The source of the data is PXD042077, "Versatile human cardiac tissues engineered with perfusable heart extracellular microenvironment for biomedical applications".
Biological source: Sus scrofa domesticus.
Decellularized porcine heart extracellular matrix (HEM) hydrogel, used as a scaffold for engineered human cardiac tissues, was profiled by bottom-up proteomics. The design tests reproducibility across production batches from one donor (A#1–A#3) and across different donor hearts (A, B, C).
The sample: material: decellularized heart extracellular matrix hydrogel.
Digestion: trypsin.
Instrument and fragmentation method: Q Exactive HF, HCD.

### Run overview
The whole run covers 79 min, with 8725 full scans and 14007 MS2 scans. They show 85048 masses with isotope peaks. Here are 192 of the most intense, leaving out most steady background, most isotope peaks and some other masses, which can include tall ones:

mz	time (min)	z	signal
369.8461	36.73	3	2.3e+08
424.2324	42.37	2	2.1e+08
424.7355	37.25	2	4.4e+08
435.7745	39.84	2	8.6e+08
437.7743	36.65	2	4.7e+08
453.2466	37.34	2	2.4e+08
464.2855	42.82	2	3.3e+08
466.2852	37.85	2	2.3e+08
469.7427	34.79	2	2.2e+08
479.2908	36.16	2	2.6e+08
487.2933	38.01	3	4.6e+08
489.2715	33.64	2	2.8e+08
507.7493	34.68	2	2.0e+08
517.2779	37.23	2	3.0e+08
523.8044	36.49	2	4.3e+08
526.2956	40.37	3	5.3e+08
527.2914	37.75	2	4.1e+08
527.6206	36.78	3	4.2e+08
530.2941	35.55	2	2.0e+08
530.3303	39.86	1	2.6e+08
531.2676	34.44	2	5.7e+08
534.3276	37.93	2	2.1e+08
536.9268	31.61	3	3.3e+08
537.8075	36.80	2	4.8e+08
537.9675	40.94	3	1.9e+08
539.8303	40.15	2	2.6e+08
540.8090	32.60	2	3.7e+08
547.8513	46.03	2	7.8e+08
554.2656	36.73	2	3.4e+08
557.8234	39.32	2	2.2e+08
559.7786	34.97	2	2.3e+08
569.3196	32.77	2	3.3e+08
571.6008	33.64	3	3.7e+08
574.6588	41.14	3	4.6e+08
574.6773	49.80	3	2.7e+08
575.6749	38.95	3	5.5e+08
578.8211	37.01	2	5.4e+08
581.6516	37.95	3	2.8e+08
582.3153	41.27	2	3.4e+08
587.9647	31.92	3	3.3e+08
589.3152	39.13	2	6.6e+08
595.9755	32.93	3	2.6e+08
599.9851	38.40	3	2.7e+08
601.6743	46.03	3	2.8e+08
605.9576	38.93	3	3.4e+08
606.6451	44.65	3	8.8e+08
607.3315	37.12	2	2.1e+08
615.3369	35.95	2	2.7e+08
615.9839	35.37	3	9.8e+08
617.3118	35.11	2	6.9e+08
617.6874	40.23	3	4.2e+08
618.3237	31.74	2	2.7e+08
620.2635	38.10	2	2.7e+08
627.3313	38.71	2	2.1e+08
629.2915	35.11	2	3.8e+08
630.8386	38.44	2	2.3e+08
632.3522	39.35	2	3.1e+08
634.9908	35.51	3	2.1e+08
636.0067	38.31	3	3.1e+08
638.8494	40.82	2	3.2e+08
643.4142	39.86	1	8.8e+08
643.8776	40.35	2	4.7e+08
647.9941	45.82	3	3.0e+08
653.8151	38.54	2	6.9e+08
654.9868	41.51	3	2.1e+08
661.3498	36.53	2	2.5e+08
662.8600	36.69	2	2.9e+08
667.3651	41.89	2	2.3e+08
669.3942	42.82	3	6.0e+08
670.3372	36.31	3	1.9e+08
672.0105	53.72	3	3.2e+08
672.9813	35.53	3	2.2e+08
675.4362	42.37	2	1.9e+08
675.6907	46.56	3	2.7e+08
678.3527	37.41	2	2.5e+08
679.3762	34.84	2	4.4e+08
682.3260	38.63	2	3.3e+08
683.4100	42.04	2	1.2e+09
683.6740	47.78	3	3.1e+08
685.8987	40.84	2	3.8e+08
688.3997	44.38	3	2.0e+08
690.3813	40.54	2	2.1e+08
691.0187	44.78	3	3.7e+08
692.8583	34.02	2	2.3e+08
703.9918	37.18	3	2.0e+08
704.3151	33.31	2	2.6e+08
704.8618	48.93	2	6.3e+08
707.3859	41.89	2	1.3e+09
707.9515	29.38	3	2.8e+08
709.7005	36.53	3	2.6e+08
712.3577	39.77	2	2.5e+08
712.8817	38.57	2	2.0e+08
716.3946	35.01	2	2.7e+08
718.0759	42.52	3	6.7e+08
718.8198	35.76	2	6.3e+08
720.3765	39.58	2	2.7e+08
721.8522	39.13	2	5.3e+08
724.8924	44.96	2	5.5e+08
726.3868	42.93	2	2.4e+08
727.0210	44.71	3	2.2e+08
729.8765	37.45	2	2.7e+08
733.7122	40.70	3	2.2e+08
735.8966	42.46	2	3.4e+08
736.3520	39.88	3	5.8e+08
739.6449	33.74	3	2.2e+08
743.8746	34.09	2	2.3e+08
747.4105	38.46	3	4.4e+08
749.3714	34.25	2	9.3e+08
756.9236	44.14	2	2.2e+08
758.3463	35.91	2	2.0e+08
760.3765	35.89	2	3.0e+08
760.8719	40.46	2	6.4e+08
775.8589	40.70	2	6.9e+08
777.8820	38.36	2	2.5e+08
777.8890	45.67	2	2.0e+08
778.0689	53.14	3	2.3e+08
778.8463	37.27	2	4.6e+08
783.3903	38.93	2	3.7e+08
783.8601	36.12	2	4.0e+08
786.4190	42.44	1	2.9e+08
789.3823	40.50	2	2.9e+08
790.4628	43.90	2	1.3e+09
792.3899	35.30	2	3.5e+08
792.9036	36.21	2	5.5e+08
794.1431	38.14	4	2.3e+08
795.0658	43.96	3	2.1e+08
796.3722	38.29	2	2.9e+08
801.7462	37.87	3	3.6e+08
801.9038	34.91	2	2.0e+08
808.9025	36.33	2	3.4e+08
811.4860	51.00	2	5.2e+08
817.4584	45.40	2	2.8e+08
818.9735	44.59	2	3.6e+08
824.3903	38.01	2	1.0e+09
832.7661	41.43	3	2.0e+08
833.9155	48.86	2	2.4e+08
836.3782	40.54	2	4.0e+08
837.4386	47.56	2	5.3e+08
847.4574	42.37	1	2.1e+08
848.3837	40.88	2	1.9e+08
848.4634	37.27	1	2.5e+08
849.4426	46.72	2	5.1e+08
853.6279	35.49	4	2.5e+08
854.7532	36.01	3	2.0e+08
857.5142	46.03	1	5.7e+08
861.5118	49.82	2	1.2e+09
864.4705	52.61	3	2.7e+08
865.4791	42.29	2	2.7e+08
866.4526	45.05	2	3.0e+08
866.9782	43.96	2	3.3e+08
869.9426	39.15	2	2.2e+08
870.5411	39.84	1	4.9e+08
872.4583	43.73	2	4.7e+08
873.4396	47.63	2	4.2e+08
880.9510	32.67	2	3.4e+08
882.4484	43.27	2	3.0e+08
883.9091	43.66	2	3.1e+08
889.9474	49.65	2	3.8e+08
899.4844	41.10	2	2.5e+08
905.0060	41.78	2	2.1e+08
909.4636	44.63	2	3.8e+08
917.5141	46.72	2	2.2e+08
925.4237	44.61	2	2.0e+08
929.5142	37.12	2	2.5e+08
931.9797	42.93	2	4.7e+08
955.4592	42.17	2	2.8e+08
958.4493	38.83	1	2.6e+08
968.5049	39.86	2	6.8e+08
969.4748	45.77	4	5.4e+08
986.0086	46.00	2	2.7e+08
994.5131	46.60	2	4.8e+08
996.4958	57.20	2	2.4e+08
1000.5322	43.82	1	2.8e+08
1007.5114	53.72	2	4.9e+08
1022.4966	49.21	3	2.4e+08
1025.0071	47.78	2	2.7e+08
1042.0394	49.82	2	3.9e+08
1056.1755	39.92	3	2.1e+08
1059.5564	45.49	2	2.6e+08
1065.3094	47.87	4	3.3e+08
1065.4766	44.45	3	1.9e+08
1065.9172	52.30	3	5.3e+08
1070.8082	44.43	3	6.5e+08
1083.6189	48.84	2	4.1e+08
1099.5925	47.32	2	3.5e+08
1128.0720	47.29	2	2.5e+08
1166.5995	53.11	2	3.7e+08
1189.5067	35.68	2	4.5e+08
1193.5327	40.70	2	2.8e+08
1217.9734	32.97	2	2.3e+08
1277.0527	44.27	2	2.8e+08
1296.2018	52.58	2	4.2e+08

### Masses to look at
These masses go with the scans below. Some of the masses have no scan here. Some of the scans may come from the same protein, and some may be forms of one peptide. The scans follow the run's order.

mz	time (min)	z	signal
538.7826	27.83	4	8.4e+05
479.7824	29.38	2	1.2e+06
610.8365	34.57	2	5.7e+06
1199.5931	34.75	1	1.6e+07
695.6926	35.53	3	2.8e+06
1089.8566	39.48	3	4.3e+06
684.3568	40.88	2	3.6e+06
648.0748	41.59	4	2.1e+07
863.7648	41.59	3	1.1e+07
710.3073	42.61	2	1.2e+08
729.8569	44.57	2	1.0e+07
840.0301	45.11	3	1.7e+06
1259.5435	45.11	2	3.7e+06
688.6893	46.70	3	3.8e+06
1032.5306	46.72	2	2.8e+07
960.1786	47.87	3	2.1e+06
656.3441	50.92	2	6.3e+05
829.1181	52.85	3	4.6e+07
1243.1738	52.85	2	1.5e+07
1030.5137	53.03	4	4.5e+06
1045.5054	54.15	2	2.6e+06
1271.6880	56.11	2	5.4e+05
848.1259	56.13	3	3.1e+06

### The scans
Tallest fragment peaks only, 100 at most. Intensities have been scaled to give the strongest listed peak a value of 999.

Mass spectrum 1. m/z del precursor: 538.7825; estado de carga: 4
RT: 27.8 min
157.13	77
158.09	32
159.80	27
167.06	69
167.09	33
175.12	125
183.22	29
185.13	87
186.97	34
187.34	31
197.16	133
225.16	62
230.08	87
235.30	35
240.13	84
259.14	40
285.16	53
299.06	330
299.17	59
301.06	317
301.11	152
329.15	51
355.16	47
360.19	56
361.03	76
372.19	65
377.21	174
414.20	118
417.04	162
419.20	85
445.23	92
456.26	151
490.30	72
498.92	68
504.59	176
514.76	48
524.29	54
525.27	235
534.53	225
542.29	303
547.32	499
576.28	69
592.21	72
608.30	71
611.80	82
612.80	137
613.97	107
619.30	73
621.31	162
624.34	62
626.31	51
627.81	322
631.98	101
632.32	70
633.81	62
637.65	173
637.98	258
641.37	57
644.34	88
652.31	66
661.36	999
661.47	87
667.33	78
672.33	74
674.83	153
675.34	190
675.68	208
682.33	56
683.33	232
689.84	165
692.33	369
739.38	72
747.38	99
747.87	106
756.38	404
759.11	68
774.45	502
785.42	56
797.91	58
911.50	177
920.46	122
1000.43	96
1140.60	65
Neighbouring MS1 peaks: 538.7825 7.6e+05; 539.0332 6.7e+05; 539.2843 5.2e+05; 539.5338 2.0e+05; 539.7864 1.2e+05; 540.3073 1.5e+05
Peptide: KLANDVKENNDHLNGLTTR (prob. 0.99)
Peak annotations:
mz,ion
175.12,y1
377.21,y3
490.30,y4
547.32,y5
661.36,y6
774.45,y7
911.50,y8
456.26,y8^2+
1140.60,y10
627.81,y11^2+
692.33,y12^2+
756.38,y13^2+
504.59,y13^3+
920.46,y16^2+
613.97,y16^3+
637.65,y17^3+
675.34,y18^3+
542.29,b5
641.37,b6
621.31,b11^2+
689.84,b12^2+
158.09,y1-NH3
259.14,y2-NH3
360.19,y3-NH3
644.34,y6-NH3
619.30,y11-NH3^2+
683.33,y12-H2O^2+
747.38,y13-H2O^2+
747.87,y13-NH3^2+
225.16,b2-NH3
524.29,b5-H2O
525.27,b5-NH3
624.34,b6-NH3
612.80,b11-NH3^2+
534.53,precursor-NH3^4+
157.13,LA-CO internal
185.13,LA internal
230.08,ND internal
285.16,LNG internal
299.17,LAN internal
301.11,AND internal
329.15,NDV internal
372.19,KEN internal
414.20,LAND internal
637.98,y17^3+ isotope

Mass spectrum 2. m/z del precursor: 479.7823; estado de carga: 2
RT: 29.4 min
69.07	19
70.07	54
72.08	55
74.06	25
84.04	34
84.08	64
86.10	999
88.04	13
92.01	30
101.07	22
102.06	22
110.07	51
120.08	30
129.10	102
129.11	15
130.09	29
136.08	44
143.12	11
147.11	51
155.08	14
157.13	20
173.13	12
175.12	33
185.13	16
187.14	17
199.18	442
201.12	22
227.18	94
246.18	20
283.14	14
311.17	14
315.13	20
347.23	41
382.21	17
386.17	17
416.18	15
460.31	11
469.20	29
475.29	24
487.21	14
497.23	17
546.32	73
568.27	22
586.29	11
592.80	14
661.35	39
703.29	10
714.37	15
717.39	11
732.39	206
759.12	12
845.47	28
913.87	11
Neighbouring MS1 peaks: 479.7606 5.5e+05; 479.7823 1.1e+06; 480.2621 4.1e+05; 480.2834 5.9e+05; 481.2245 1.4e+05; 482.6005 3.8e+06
Peptide: IIADAGATVK (prob. 0.99)
Peak annotations:
mz,ion
147.11,y1
246.18,y2
347.23,y3
475.29,y5
546.32,y6
661.35,y7
732.39,y8
845.47,y9
227.18,b2
129.10,y1-H2O
130.09,y1-NH3
714.37,y8-H2O
199.18,a2
157.13,IA-CO internal
173.13,TV-CO internal
185.13,IA internal
201.12,TV internal
315.13,ADAG internal
72.08,immonium V
74.06,immonium T
84.08,immonium K-NH3
86.10,immonium L/I
88.04,immonium D

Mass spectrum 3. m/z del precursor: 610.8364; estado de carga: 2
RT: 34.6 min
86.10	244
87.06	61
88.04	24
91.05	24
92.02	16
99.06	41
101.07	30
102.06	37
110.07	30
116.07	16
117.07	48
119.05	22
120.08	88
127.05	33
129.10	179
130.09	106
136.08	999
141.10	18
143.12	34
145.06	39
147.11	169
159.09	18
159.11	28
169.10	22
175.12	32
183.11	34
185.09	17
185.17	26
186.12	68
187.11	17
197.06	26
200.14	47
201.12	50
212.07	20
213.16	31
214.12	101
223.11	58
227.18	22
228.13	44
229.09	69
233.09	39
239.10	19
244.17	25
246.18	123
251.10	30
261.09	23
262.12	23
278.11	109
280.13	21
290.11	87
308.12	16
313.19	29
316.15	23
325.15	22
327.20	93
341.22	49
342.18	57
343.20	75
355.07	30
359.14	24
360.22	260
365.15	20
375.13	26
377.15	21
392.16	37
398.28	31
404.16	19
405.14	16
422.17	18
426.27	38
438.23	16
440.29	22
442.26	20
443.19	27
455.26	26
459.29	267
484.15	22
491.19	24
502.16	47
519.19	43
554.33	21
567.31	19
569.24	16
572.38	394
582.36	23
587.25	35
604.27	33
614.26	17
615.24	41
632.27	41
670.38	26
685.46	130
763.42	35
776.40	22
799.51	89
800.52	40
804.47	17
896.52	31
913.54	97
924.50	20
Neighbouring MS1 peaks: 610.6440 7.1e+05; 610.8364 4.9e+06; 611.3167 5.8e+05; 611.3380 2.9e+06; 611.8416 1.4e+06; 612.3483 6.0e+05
Peptide: GSYNNIIVNVK (prob. 0.99)
Peak annotations:
mz,ion
147.11,y1
246.18,y2
360.22,y3
459.29,y4
572.38,y5
685.46,y6
799.51,y7
913.54,y8
145.06,b2
308.12,b3
422.17,b4
129.10,y1-H2O
130.09,y1-NH3
343.20,y3-NH3
442.26,y4-NH3
896.52,y8-NH3
127.05,b2-H2O
290.11,b3-H2O
404.16,b4-H2O
405.14,b4-NH3
519.19,b5-NH3
632.27,b6-NH3
117.07,a2
280.13,a3
185.17,IV-CO internal
186.12,VN-CO internal
200.14,NI-CO internal
213.16,IV internal
214.12,VN internal
223.11,SY-CO internal
227.18,II internal
228.13,NI internal
229.09,NN internal
233.09,SY-H2O internal
251.10,SY internal
278.11,YN internal
313.19,VNV internal
327.20,IVN internal
341.22,NII internal
342.18,NNI internal
365.15,SYN internal
392.16,YNN internal
426.27,IVNV internal
440.29,NIIV internal
455.26,NNII internal
86.10,immonium L/I
87.06,immonium N
136.08,immonium Y

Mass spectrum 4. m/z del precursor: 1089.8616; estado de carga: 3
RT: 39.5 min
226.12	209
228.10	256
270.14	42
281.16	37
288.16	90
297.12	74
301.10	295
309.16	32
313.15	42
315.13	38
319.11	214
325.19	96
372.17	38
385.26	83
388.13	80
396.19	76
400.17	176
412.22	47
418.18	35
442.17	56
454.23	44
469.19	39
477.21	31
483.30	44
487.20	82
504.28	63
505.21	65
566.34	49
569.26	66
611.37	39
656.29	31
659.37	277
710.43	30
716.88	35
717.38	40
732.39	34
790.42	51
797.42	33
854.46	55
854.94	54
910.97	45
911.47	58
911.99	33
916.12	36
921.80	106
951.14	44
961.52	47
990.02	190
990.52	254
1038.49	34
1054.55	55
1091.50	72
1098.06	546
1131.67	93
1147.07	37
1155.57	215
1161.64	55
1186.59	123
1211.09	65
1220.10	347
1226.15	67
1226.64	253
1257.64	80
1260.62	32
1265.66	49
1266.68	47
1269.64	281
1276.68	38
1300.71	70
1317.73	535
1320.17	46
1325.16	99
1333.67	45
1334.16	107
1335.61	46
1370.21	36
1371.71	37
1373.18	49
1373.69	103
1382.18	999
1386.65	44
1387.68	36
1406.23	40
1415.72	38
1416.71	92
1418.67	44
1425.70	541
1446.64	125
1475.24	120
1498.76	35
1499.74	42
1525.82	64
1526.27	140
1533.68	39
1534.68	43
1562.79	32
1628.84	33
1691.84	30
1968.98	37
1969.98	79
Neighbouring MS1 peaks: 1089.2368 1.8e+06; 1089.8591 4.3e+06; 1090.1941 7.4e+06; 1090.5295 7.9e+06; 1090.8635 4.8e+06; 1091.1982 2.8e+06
Peptide: GC[Carbamidomethyl]TVSPQVEDSEGTIQFDGEGYALVSRPIR (prob. 0.99)
Peak annotations:
mz,ion
385.26,y3
1131.67,y10
566.34,y10^2+
1317.73,y12
659.37,y12^2+
716.88,y13^2+
790.42,y14^2+
961.52,y17^2+
990.02,y18^2+
1054.55,y19^2+
1098.06,y20^2+
1155.57,y21^2+
1220.10,y22^2+
1269.64,y23^2+
1333.67,y24^2+
1382.18,y25^2+
1425.70,y26^2+
1475.24,y27^2+
319.11,b3
418.18,b4
505.21,b5
611.37,y5-NH3
710.43,y6-NH3
1300.71,y12-NH3
1415.72,y13-NH3
1562.79,y14-NH3
1147.07,y21-NH3^2+
1211.09,y22-H2O^2+
1260.62,y23-H2O^2+
1325.16,y24-NH3^2+
1373.18,y25-H2O^2+
1373.69,y25-NH3^2+
1416.71,y26-H2O^2+
301.10,b3-H2O
400.17,b4-H2O
487.20,b5-H2O
477.21,a5
226.12,PQ internal
270.14,TVS-H2O internal
288.16,TVS internal
313.15,SPQ internal
325.19,PQV internal
412.22,VSPQ internal
454.23,PQVE internal
569.26,PQVED internal
656.29,PQVEDS internal
717.38,y13^2+ isotope
990.52,y18^2+ isotope
1334.16,y24^2+ isotope

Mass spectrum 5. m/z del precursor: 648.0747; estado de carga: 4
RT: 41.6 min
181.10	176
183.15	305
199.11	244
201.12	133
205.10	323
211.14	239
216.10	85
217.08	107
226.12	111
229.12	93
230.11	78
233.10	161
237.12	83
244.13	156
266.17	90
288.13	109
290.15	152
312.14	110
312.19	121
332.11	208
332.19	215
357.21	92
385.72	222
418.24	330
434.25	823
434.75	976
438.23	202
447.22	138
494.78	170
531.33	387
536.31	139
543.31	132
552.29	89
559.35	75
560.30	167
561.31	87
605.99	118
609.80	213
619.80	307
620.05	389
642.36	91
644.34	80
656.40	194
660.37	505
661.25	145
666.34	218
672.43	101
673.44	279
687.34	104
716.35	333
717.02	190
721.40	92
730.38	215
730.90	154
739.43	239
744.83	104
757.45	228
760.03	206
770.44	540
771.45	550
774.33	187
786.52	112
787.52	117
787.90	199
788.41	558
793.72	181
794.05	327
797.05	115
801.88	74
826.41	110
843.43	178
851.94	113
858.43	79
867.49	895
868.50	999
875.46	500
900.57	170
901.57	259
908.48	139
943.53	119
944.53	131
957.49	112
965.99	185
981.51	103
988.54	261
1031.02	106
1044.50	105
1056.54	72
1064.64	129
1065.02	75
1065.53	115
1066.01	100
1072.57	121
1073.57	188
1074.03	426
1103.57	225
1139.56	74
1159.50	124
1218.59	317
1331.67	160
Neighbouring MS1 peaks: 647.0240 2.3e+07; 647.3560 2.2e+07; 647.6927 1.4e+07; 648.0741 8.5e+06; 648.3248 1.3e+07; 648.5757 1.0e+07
Peptide: LPTMSEDLQDKIDDLSQEIKDR (prob. 0.99)
Peak annotations:
mz,ion
290.15,y2
418.24,y3
531.33,y4
266.17,y4^2+
660.37,y5
788.41,y6
875.46,y7
438.23,y7^2+
988.54,y8
494.78,y8^2+
1103.57,y9
552.29,y9^2+
1218.59,y10
609.80,y10^2+
1331.67,y11
666.34,y11^2+
730.38,y12^2+
787.90,y13^2+
851.94,y14^2+
908.48,y15^2+
605.99,y15^3+
965.99,y16^2+
644.34,y16^3+
687.34,y17^3+
1074.03,y18^2+
716.35,y18^3+
1139.56,y19^2+
760.03,y19^3+
793.72,y20^3+
619.80,y21^4+
211.14,b2
312.19,b3
774.33,b7
642.36,y5-H2O
858.43,y7-NH3
721.40,y12-H2O^2+
843.43,y14-NH3^2+
957.49,y16-NH3^2+
1065.02,y18-H2O^2+
1065.53,y18-NH3^2+
183.15,a2
332.11,SED internal
357.21,DKI internal
661.25,PTMSED internal
620.05,y21^4+ isotope
794.05,y20^3+ isotope

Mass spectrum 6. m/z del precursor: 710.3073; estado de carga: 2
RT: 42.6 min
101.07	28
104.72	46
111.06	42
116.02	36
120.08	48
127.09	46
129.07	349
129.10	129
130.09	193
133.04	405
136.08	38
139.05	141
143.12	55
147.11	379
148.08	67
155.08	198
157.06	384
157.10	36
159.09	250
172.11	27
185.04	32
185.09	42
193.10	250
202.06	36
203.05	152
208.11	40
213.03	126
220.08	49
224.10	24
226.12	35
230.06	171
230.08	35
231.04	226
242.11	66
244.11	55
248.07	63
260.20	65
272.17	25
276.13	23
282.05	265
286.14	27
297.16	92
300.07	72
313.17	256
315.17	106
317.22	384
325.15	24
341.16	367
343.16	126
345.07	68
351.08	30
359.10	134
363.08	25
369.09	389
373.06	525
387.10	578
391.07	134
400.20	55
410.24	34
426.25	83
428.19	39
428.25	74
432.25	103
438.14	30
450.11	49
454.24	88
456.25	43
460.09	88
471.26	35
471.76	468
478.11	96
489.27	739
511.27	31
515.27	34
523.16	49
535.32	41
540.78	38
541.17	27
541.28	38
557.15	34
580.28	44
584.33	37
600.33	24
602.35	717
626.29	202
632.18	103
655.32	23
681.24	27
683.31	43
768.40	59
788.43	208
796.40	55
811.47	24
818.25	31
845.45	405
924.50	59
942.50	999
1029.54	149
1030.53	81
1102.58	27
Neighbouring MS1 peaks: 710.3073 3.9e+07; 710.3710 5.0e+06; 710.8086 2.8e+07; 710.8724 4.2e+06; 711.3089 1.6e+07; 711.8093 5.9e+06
Peptide: no confident match

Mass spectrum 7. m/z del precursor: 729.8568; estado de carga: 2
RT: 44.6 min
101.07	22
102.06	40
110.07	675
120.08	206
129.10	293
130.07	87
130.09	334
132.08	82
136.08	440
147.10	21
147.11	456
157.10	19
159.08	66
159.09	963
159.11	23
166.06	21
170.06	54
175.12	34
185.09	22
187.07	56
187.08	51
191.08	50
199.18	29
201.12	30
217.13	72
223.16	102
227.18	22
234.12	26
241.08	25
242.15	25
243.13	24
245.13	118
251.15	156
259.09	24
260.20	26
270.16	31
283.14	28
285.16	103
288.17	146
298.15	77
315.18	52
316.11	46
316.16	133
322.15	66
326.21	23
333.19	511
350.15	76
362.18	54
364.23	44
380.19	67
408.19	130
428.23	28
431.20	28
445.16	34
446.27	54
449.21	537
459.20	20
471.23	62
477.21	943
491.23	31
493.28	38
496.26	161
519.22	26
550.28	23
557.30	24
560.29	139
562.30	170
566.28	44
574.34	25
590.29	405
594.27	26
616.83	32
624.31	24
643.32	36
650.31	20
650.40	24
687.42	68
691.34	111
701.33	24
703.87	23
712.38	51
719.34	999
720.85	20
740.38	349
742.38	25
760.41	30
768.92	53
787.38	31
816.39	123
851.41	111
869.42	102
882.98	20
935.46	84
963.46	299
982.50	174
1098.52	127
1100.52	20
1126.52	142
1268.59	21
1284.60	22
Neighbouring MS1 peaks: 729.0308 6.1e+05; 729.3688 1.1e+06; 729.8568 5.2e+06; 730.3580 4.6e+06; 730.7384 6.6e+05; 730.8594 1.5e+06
Peptide: [Gln->pyro-Glu]-QDLHLEPFYWK (prob. 0.99)
Peak annotations:
mz,ion
147.11,y1
333.19,y2
496.26,y3
643.32,y4
740.38,y5
869.42,y6
982.50,y7
560.29,y8^2+
616.83,y9^2+
477.21,b4
590.29,b5
719.34,b6
816.39,b7
963.46,b8
1126.52,b9
129.10,y1-H2O
130.09,y1-NH3
315.18,y2-H2O
316.16,y2-NH3
362.18,y5-NH3^2+
851.41,y6-H2O
459.20,b4-H2O
701.33,b6-H2O
449.21,a4
562.30,a5
691.34,a6
935.46,a8
1098.52,a9
720.85,precursor-H2O^2+
217.13,PF-CO internal
223.16,LH-CO internal
243.13,LE internal
245.13,PF internal
251.15,LH internal
322.15,YW-CO internal
350.15,YW internal
364.23,LHL internal
380.19,HLE internal
408.19,PFY internal
493.28,LHLE internal
594.27,PFYW internal
101.07,immonium Q
102.06,immonium E
110.07,immonium H
120.08,immonium F
136.08,immonium Y
159.09,immonium W

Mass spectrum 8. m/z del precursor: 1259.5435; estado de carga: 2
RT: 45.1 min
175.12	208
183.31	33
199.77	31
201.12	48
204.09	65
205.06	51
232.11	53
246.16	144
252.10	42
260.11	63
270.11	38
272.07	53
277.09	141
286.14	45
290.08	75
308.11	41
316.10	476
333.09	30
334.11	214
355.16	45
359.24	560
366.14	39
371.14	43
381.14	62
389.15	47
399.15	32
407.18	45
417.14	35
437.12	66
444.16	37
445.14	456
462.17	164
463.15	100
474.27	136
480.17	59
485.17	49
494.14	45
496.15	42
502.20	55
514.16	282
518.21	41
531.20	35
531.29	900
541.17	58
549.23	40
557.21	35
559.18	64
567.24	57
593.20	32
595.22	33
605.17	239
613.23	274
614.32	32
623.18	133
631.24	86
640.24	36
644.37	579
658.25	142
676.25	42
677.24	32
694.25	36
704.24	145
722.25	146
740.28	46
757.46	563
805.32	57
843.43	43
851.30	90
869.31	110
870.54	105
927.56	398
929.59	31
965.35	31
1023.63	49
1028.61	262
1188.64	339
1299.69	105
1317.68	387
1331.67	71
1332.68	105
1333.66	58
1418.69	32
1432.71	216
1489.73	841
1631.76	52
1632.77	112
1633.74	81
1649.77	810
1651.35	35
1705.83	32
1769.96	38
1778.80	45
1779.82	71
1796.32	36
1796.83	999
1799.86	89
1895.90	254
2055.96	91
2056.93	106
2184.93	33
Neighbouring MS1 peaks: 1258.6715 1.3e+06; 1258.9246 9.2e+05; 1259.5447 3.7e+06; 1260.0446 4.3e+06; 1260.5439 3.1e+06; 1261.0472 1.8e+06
Peptide: EGM[Oxidation]EC[Carbamidomethyl]VFC[Carbamidomethyl]GDEC[Carbamidomethyl]TGLLLGDLAR (prob. 0.99)
Peak annotations:
mz,ion
175.12,y1
246.16,y2
359.24,y3
474.27,y4
531.29,y5
644.37,y6
757.46,y7
870.54,y8
927.56,y9
1028.61,y10
1188.64,y11
1317.68,y12
1432.71,y13
1489.73,y14
1649.77,y15
1796.83,y16
1895.90,y17
334.11,b3
463.15,b4
623.18,b5
722.25,b6
869.31,b7
1631.76,y15-H2O
270.11,b3-CH4SO
316.10,b3-H2O
399.15,b4-CH4SO
445.14,b4-H2O
605.17,b5-H2O
658.25,b6-CH4SO
704.24,b6-H2O
805.32,b7-CH4SO
851.30,b7-H2O
965.35,b8-CH4SO
694.25,a6
205.06,GM[Oxidation] internal
232.11,C[Carbamidomethyl]V-CO internal
260.11,C[Carbamidomethyl]V internal
272.07,EC[Carbamidomethyl]-H2O internal
277.09,M[Oxidation]E internal
286.14,LGD internal
290.08,EC[Carbamidomethyl] internal
308.11,FC[Carbamidomethyl] internal
333.09,C[Carbamidomethyl]GD internal
371.14,EC[Carbamidomethyl]V-H2O internal
389.15,EC[Carbamidomethyl]V internal
407.18,C[Carbamidomethyl]VF internal
437.12,M[Oxidation]EC[Carbamidomethyl] internal

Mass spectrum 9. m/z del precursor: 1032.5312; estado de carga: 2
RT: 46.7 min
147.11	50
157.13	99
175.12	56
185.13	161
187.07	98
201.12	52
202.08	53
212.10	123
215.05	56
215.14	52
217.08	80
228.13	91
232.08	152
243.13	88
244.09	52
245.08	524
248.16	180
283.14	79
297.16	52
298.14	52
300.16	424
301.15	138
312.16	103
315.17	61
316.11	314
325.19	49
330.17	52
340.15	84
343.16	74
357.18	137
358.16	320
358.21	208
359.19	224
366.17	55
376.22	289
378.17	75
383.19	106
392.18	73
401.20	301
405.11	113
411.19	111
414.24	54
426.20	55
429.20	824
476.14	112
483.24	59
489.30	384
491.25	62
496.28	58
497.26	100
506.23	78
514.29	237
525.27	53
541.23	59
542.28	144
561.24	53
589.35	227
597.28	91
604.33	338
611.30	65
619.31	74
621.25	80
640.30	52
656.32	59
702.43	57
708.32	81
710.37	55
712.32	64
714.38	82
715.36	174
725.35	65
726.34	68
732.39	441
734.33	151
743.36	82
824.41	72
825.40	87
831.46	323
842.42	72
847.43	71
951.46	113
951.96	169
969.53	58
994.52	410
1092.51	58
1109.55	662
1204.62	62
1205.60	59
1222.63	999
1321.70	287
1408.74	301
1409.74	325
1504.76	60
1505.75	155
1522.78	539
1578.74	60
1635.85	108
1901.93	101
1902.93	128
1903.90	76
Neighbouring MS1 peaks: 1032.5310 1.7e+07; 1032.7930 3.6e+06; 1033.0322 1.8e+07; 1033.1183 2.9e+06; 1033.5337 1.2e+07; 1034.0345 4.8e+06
Peptide: LADEINSVIDYVQDIQTK (prob. 0.99)
Peak annotations:
mz,ion
147.11,y1
248.16,y2
376.22,y3
489.30,y4
604.33,y5
732.39,y6
831.46,y7
994.52,y8
1109.55,y9
1222.63,y10
1321.70,y11
1408.74,y12
1522.78,y13
1635.85,y14
185.13,b2
300.16,b3
429.20,b4
542.28,b5
656.32,b6
743.36,b7
842.42,b8
358.21,y3-H2O
359.19,y3-NH3
714.38,y6-H2O
715.36,y6-NH3
1092.51,y9-NH3
1204.62,y10-H2O
1205.60,y10-NH3
1504.76,y13-H2O
1505.75,y13-NH3
411.19,b4-H2O
725.35,b7-H2O
726.34,b7-NH3
824.41,b8-H2O
825.40,b8-NH3
157.13,a2
401.20,a4
514.29,a5
187.07,AD internal
202.08,NS internal
215.14,EI-CO internal
217.08,DE-CO internal
228.13,IN internal
243.13,EI internal
244.09,QD internal
245.08,DE internal
297.16,INS-H2O internal
315.17,INS internal
316.11,ADE internal
340.15,DEI-H2O internal
343.16,VQD internal
357.18,EIN internal
358.16,DEI internal
378.17,DYV internal
392.18,IDY internal
414.24,INSV internal
491.25,VIDY internal
506.23,DYVQ internal
1409.74,y12 isotope

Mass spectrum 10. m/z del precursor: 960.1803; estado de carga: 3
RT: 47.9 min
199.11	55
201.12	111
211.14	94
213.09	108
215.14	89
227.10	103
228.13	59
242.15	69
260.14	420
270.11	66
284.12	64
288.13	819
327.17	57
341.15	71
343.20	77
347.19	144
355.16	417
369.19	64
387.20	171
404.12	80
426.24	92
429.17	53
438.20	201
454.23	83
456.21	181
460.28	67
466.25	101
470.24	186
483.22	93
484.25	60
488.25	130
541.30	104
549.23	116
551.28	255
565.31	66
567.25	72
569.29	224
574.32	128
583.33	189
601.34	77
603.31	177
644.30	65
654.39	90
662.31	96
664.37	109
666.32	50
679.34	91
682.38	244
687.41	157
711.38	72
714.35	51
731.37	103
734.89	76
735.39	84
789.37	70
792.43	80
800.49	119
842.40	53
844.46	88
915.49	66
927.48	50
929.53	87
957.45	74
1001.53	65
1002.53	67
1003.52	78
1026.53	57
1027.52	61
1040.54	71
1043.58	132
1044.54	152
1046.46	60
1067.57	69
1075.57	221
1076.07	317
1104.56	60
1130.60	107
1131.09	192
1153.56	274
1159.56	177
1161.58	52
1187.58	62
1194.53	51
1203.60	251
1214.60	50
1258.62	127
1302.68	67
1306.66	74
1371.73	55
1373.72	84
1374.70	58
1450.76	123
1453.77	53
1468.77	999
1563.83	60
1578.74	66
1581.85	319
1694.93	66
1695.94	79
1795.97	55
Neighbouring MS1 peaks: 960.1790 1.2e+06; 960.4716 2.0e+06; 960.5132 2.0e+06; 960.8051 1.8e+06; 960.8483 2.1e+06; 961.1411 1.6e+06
Peptide: TWVTLQPEQTILPLVDEALQH[Oxidation]TTTK (prob. 0.25); anything else (prob. 0.75)
Peak annotations:
mz,ion
603.31,y5
731.37,y6
844.46,y7
915.49,y8
1044.54,y9
1159.56,y10
1258.62,y11
1468.77,y13
734.89,y13^2+
1581.85,y14
1694.93,y15
1795.97,y16
1075.57,y19^2+
288.13,b2
387.20,b3
488.25,b4
601.34,b5
714.35,y6-NH3
1026.53,y9-H2O
1027.52,y9-NH3
1450.76,y13-H2O
1563.83,y14-H2O
1130.60,y20-H2O^2+
1131.09,y20-NH3^2+
369.19,b3-H2O
470.24,b4-H2O
583.33,b5-H2O
711.38,b6-H2O
260.14,a2
199.11,PE-CO internal
201.12,VT internal
211.14,LP internal
215.14,TL internal
227.10,PE internal
242.15,LQ internal
343.20,TLQ internal
355.16,QPE internal
456.21,PEQT internal
483.22,QPEQ internal
569.29,PEQTI internal
682.38,PEQTIL internal
735.39,y13^2+ isotope
1076.07,y19^2+ isotope
1695.94,y15 isotope

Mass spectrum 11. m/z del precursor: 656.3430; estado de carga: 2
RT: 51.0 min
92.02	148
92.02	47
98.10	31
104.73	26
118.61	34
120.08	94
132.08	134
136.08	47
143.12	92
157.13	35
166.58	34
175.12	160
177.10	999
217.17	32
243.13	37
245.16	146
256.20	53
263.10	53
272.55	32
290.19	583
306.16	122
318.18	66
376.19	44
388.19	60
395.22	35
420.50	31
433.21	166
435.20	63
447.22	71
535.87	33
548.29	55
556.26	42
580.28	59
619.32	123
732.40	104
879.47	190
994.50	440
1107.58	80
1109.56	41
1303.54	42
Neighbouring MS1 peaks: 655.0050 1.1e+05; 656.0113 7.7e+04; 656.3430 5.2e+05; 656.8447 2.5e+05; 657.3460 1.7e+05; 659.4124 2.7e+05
Peptide: [Carbamidomethyl]-FIDFLAIEMR (prob. 0.85); anything else (prob. 0.15)
Peak annotations:
mz,ion
175.12,y1
306.16,y2
435.20,y3
548.29,y4
619.32,y5
879.47,y7
994.50,y8
1107.58,y9
318.18,b2
433.21,b3
580.28,b4
177.10,a1
290.19,a2
243.13,IE internal
263.10,DF internal
376.19,IDF internal
447.22,DFLA internal
120.08,immonium F

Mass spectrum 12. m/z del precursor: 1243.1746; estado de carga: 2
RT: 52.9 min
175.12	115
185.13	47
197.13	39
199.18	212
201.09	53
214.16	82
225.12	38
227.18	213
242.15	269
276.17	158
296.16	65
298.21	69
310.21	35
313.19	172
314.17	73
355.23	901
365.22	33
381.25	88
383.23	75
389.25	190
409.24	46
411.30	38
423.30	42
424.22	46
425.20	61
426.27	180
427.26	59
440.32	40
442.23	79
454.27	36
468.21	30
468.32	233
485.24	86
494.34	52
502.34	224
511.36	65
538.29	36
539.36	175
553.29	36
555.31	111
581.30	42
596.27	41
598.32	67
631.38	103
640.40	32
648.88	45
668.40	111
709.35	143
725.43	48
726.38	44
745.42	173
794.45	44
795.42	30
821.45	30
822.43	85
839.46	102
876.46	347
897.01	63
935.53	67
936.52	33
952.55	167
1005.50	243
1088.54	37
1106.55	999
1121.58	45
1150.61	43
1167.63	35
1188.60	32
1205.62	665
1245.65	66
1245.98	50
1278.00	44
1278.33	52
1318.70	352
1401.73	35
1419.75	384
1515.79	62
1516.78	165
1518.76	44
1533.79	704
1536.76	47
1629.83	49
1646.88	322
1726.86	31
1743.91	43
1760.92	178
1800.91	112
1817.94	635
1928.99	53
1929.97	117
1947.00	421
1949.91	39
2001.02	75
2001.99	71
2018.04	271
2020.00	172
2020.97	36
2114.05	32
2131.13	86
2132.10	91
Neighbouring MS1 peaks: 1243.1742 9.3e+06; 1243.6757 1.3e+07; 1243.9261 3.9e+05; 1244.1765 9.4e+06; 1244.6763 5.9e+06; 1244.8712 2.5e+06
Peptide: LIQLAEGNLNTLVTEMNELLTR (prob. 0.99)
Peak annotations:
mz,ion
175.12,y1
276.17,y2
389.25,y3
502.34,y4
631.38,y5
745.42,y6
876.46,y7
1005.50,y8
1106.55,y9
1205.62,y10
1318.70,y11
1419.75,y12
1533.79,y13
1646.88,y14
1760.92,y15
1817.94,y16
1947.00,y17
2018.04,y18
227.18,b2
355.23,b3
468.32,b4
539.36,b5
668.40,b6
725.43,b7
839.46,b8
952.55,b9
1167.63,b11
1088.54,y9-H2O
1188.60,y10-NH3
1401.73,y12-H2O
1515.79,y13-H2O
1516.78,y13-NH3
1743.91,y15-NH3
1800.91,y16-NH3
1928.99,y17-H2O
1929.97,y17-NH3
1121.58,y20-NH3^2+
821.45,b8-H2O
822.43,b8-NH3
1150.61,b11-NH3
199.18,a2
440.32,a4
511.36,a5
640.40,a6
185.13,LA internal
201.09,AE internal
214.16,IQ-CO internal
242.15,IQ internal
296.16,LAE-H2O internal
313.19,QLA internal
314.17,LAE internal
426.27,IQLA internal
442.23,QLAE internal

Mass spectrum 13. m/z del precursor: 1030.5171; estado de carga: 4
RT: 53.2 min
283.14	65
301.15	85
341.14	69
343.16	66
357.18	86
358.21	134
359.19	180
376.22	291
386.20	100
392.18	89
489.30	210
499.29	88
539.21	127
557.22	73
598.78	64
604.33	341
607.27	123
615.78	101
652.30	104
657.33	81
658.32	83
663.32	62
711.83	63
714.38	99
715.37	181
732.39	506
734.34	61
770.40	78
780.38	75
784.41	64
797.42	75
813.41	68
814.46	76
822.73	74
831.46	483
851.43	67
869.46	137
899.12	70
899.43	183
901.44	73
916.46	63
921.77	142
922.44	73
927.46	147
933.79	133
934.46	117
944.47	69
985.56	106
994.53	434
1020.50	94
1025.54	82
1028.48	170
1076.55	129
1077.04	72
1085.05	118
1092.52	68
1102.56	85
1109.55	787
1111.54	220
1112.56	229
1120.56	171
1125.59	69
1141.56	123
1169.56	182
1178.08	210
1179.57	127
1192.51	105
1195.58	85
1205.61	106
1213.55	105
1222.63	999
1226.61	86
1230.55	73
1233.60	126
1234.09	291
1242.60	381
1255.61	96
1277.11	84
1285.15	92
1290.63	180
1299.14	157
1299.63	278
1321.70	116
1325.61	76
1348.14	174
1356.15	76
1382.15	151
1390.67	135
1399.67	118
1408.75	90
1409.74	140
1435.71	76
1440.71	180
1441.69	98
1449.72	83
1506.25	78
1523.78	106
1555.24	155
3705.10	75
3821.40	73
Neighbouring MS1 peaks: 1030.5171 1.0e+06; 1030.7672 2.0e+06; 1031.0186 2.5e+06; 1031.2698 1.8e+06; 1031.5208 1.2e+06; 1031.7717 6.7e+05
Compared with scan 9, this peptide measures about 2054.99 Da heavier. Recurring here: scan 9's y5, y6, y7, y8, y9, y10, y11 and y12.
Peptide: QTENTLKEGNDILEEANRLADEINSVIDYVQDIQTK (prob. 0.99)
Peak annotations:
mz,ion
376.22,y3
489.30,y4
604.33,y5
732.39,y6
831.46,y7
994.53,y8
1109.55,y9
1222.63,y10
1321.70,y11
1408.75,y12
944.47,b8
1230.55,b11
615.78,b11^2+
1028.48,b18^2+
1085.05,b19^2+
1120.56,b20^2+
1178.08,b21^2+
1242.60,b22^2+
1299.14,b23^2+
1356.15,b24^2+
1399.67,b25^2+
358.21,y3-H2O
359.19,y3-NH3
714.38,y6-H2O
715.37,y6-NH3
1092.52,y9-NH3
1205.61,y10-NH3
341.14,b3-H2O
557.22,b5-NH3
797.42,b7-H2O
1213.55,b11-NH3
607.27,b11-NH3^2+
663.32,b12-H2O^2+
1076.55,b19-NH3^2+
1111.54,b20-H2O^2+
1169.56,b21-NH3^2+
1233.60,b22-H2O^2+
1234.09,b22-NH3^2+
1290.63,b23-NH3^2+
1390.67,b25-H2O^2+
1440.71,b26-NH3^2+
283.14,NSV-H2O internal
301.15,NSV internal
343.16,NDI internal
357.18,EIN internal
392.18,IDY internal
1299.63,b23^2+ isotope

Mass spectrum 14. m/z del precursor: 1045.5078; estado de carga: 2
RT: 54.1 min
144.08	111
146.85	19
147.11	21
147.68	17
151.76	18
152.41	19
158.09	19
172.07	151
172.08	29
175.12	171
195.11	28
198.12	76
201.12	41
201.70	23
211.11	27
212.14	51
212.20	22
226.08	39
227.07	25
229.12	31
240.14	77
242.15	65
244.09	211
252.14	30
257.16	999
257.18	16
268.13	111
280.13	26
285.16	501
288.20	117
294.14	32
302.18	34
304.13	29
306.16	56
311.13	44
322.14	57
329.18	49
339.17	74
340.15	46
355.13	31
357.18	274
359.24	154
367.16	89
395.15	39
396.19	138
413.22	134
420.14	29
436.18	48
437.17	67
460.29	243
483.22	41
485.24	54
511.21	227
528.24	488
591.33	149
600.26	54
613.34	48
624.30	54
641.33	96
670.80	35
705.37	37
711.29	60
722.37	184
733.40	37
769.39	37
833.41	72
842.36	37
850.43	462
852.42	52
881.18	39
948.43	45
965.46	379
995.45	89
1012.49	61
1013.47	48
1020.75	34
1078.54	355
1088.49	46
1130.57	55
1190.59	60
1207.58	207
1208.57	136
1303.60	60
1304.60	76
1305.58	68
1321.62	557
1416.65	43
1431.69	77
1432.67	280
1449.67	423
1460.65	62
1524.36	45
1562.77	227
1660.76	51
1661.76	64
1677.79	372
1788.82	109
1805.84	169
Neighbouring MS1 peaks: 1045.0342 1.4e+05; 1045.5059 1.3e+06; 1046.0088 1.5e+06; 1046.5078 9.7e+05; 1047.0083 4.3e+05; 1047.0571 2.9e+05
Peptide: [Carbamidomethyl]-NLQDLQNEIDQMMTALR (prob. 0.65); anything else (prob. 0.35)
Peak annotations:
mz,ion
175.12,y1
288.20,y2
359.24,y3
460.29,y4
591.33,y5
722.37,y6
850.43,y7
965.46,y8
1078.54,y9
1207.58,y10
1321.62,y11
1449.67,y12
1562.77,y13
1677.79,y14
1805.84,y15
172.07,b1
285.16,b2
413.22,b3
528.24,b4
641.33,b5
769.39,b6
1012.49,b8
158.09,y1-NH3
833.41,y7-NH3
948.43,y8-NH3
1303.60,y11-H2O
1304.60,y11-NH3
1431.69,y12-H2O
1432.67,y12-NH3
1660.76,y14-NH3
1788.82,y15-NH3
268.13,b2-NH3
396.19,b3-NH3
511.21,b4-NH3
624.30,b5-NH3
995.45,b8-NH3
144.08,a1
257.16,a2
201.12,DL-CO internal
229.12,DL internal
242.15,LQ internal
244.09,QD internal
304.13,MTA internal
357.18,LQD internal
485.24,QDLQ internal
1661.76,y14-NH3 isotope

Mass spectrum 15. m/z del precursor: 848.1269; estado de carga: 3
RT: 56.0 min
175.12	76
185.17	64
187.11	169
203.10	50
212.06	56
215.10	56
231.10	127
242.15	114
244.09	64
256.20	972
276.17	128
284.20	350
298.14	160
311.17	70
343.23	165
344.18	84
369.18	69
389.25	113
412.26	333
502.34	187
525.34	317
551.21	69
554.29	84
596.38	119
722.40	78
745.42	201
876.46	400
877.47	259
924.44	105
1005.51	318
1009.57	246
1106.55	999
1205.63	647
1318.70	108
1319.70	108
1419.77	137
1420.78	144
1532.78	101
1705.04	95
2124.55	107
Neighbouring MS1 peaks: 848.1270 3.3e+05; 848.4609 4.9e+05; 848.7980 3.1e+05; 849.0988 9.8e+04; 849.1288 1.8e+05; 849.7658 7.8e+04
Relative to scan 12, this peptide measures about 57.02 Da heavier. The peaks in common include that scan's y4, y6, y7, y8, y9, y10, y11 and y12. Shifted by that mass: that scan's b2 to 284.20, b3 to 412.26, b4 to 525.34, b5 to 596.38, b9 to 1009.57.
Peptide: [Carbamidomethyl]-LIQLAEGNLNTLVTEMNELLTR (prob. 0.70); anything else (prob. 0.30)
Peak annotations:
mz,ion
175.12,y1
276.17,y2
389.25,y3
502.34,y4
745.42,y6
876.46,y7
1005.51,y8
1106.55,y9
1205.63,y10
1318.70,y11
1419.77,y12
284.20,b2
412.26,b3
525.34,b4
596.38,b5
1009.57,b9
256.20,a2
203.10,TE-CO internal
231.10,TE internal
242.15,IQ internal
244.09,NE internal
1319.70,y11 isotope
1420.78,y12 isotope

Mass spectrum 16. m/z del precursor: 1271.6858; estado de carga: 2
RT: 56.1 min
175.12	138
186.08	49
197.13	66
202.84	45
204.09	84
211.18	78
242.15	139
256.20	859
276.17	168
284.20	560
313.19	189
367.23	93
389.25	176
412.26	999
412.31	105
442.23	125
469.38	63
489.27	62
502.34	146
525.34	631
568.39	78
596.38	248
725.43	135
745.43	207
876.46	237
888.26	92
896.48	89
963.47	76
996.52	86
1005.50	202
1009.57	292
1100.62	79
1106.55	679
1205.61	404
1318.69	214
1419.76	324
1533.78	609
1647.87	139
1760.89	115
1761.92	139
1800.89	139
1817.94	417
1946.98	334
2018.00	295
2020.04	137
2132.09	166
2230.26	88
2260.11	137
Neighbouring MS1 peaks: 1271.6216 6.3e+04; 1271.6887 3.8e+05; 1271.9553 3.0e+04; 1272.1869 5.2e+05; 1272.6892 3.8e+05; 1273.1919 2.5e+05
Compared with scan 12, this peptide measures about 57.02 Da heavier. Shared peaks include that scan's y9, y10, y11, y12, y13, y16, y17 and y18. Shifted by that mass: scan 12's b2 to 284.20, b3 to 412.26, b4 to 525.34, b5 to 596.38, b6 to 725.43.
Peptide: [Carbamidomethyl]-LIQLAEGNLNTLVTEMNELLTR (prob. 0.75); anything else (prob. 0.25)
Peak annotations:
mz,ion
175.12,y1
276.17,y2
389.25,y3
502.34,y4
745.43,y6
876.46,y7
1005.50,y8
1106.55,y9
1205.61,y10
1318.69,y11
1419.76,y12
1533.78,y13
1817.94,y16
1946.98,y17
2018.00,y18
284.20,b2
412.26,b3
525.34,b4
596.38,b5
725.43,b6
896.48,b8
1009.57,b9
1800.89,y16-NH3
256.20,a2
568.39,a5
242.15,IQ internal
313.19,QLA internal
442.23,QLAE internal

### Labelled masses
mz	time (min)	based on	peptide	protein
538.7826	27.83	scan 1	KLANDVKENNDHLNGLTTR	Laminin subunit alpha-2 (A0A8D1EP26)
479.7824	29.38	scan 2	IIADAGATVK	Laminin subunit alpha-2 (A0A8D1EP26)
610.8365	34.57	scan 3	GSYNNIIVNVK	Laminin subunit alpha-2 (A0A8D1EP26)
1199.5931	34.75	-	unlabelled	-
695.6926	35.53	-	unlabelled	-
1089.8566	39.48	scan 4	GC[Carbamidomethyl]TVSPQVEDSEGTIQFDGEGYALVSRPIR	Laminin subunit alpha-2 (A0A8D1EP26)
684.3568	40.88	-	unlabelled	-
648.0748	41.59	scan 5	LPTMSEDLQDKIDDLSQEIKDR	Laminin subunit alpha-2 (A0A8D1EP26)
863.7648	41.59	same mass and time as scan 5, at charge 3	LPTMSEDLQDKIDDLSQEIKDR	Laminin subunit alpha-2 (A0A8D1EP26)
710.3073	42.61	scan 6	unlabelled	-
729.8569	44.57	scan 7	[Gln->pyro-Glu]-QDLHLEPFYWK	Laminin subunit alpha-2 (A0A8D1EP26)
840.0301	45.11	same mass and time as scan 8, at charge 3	EGM[Oxidation]EC[Carbamidomethyl]VFC[Carbamidomethyl]GDEC[Carbamidomethyl]TGLLLGDLAR	Laminin subunit alpha-2 (A0A8D1EP26)
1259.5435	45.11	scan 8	EGM[Oxidation]EC[Carbamidomethyl]VFC[Carbamidomethyl]GDEC[Carbamidomethyl]TGLLLGDLAR	Laminin subunit alpha-2 (A0A8D1EP26)
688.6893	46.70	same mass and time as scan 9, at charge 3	LADEINSVIDYVQDIQTK	Laminin subunit alpha-2 (A0A8D1EP26)
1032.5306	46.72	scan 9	LADEINSVIDYVQDIQTK	Laminin subunit alpha-2 (A0A8D1EP26)
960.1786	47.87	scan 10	TWVTLQPEQTILPLVDEALQH[Oxidation]TTTK (only a guess)	Laminin subunit alpha-2 (A0A8D1EP26), if the peptide is right
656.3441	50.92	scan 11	[Carbamidomethyl]-FIDFLAIEMR	Laminin subunit alpha-2 (A0A8D1EP26)
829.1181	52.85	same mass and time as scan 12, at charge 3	LIQLAEGNLNTLVTEMNELLTR	Laminin subunit alpha-2 (A0A8D1EP26)
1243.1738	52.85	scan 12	LIQLAEGNLNTLVTEMNELLTR	Laminin subunit alpha-2 (A0A8D1EP26)
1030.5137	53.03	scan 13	QTENTLKEGNDILEEANRLADEINSVIDYVQDIQTK	Laminin subunit alpha-2 (A0A8D1EP26)
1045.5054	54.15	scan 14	[Carbamidomethyl]-NLQDLQNEIDQMMTALR (uncertain)	Laminin subunit alpha-2 (A0A8D1EP26), if the peptide is right
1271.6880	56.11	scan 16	[Carbamidomethyl]-LIQLAEGNLNTLVTEMNELLTR (uncertain)	Laminin subunit alpha-2 (A0A8D1EP26), if the peptide is right
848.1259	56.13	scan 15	[Carbamidomethyl]-LIQLAEGNLNTLVTEMNELLTR (uncertain)	Laminin subunit alpha-2 (A0A8D1EP26), if the peptide is right

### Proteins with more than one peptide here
- Scans 1, 2, 3, 4, 5, 7, 8, 9, 11, 12 and 13: 11 peptides of Laminin subunit alpha-2 (A0A8D1EP26). These scans cover residues 1231-1241, 1572-1593, 1637-1658, 1832-1889, 1988-2006, 2096-2105, 2170-2180, 2196-2205 and 2332-2361 of its 3128 residues. Scans 10, 14, 15 and 16 may belong here too.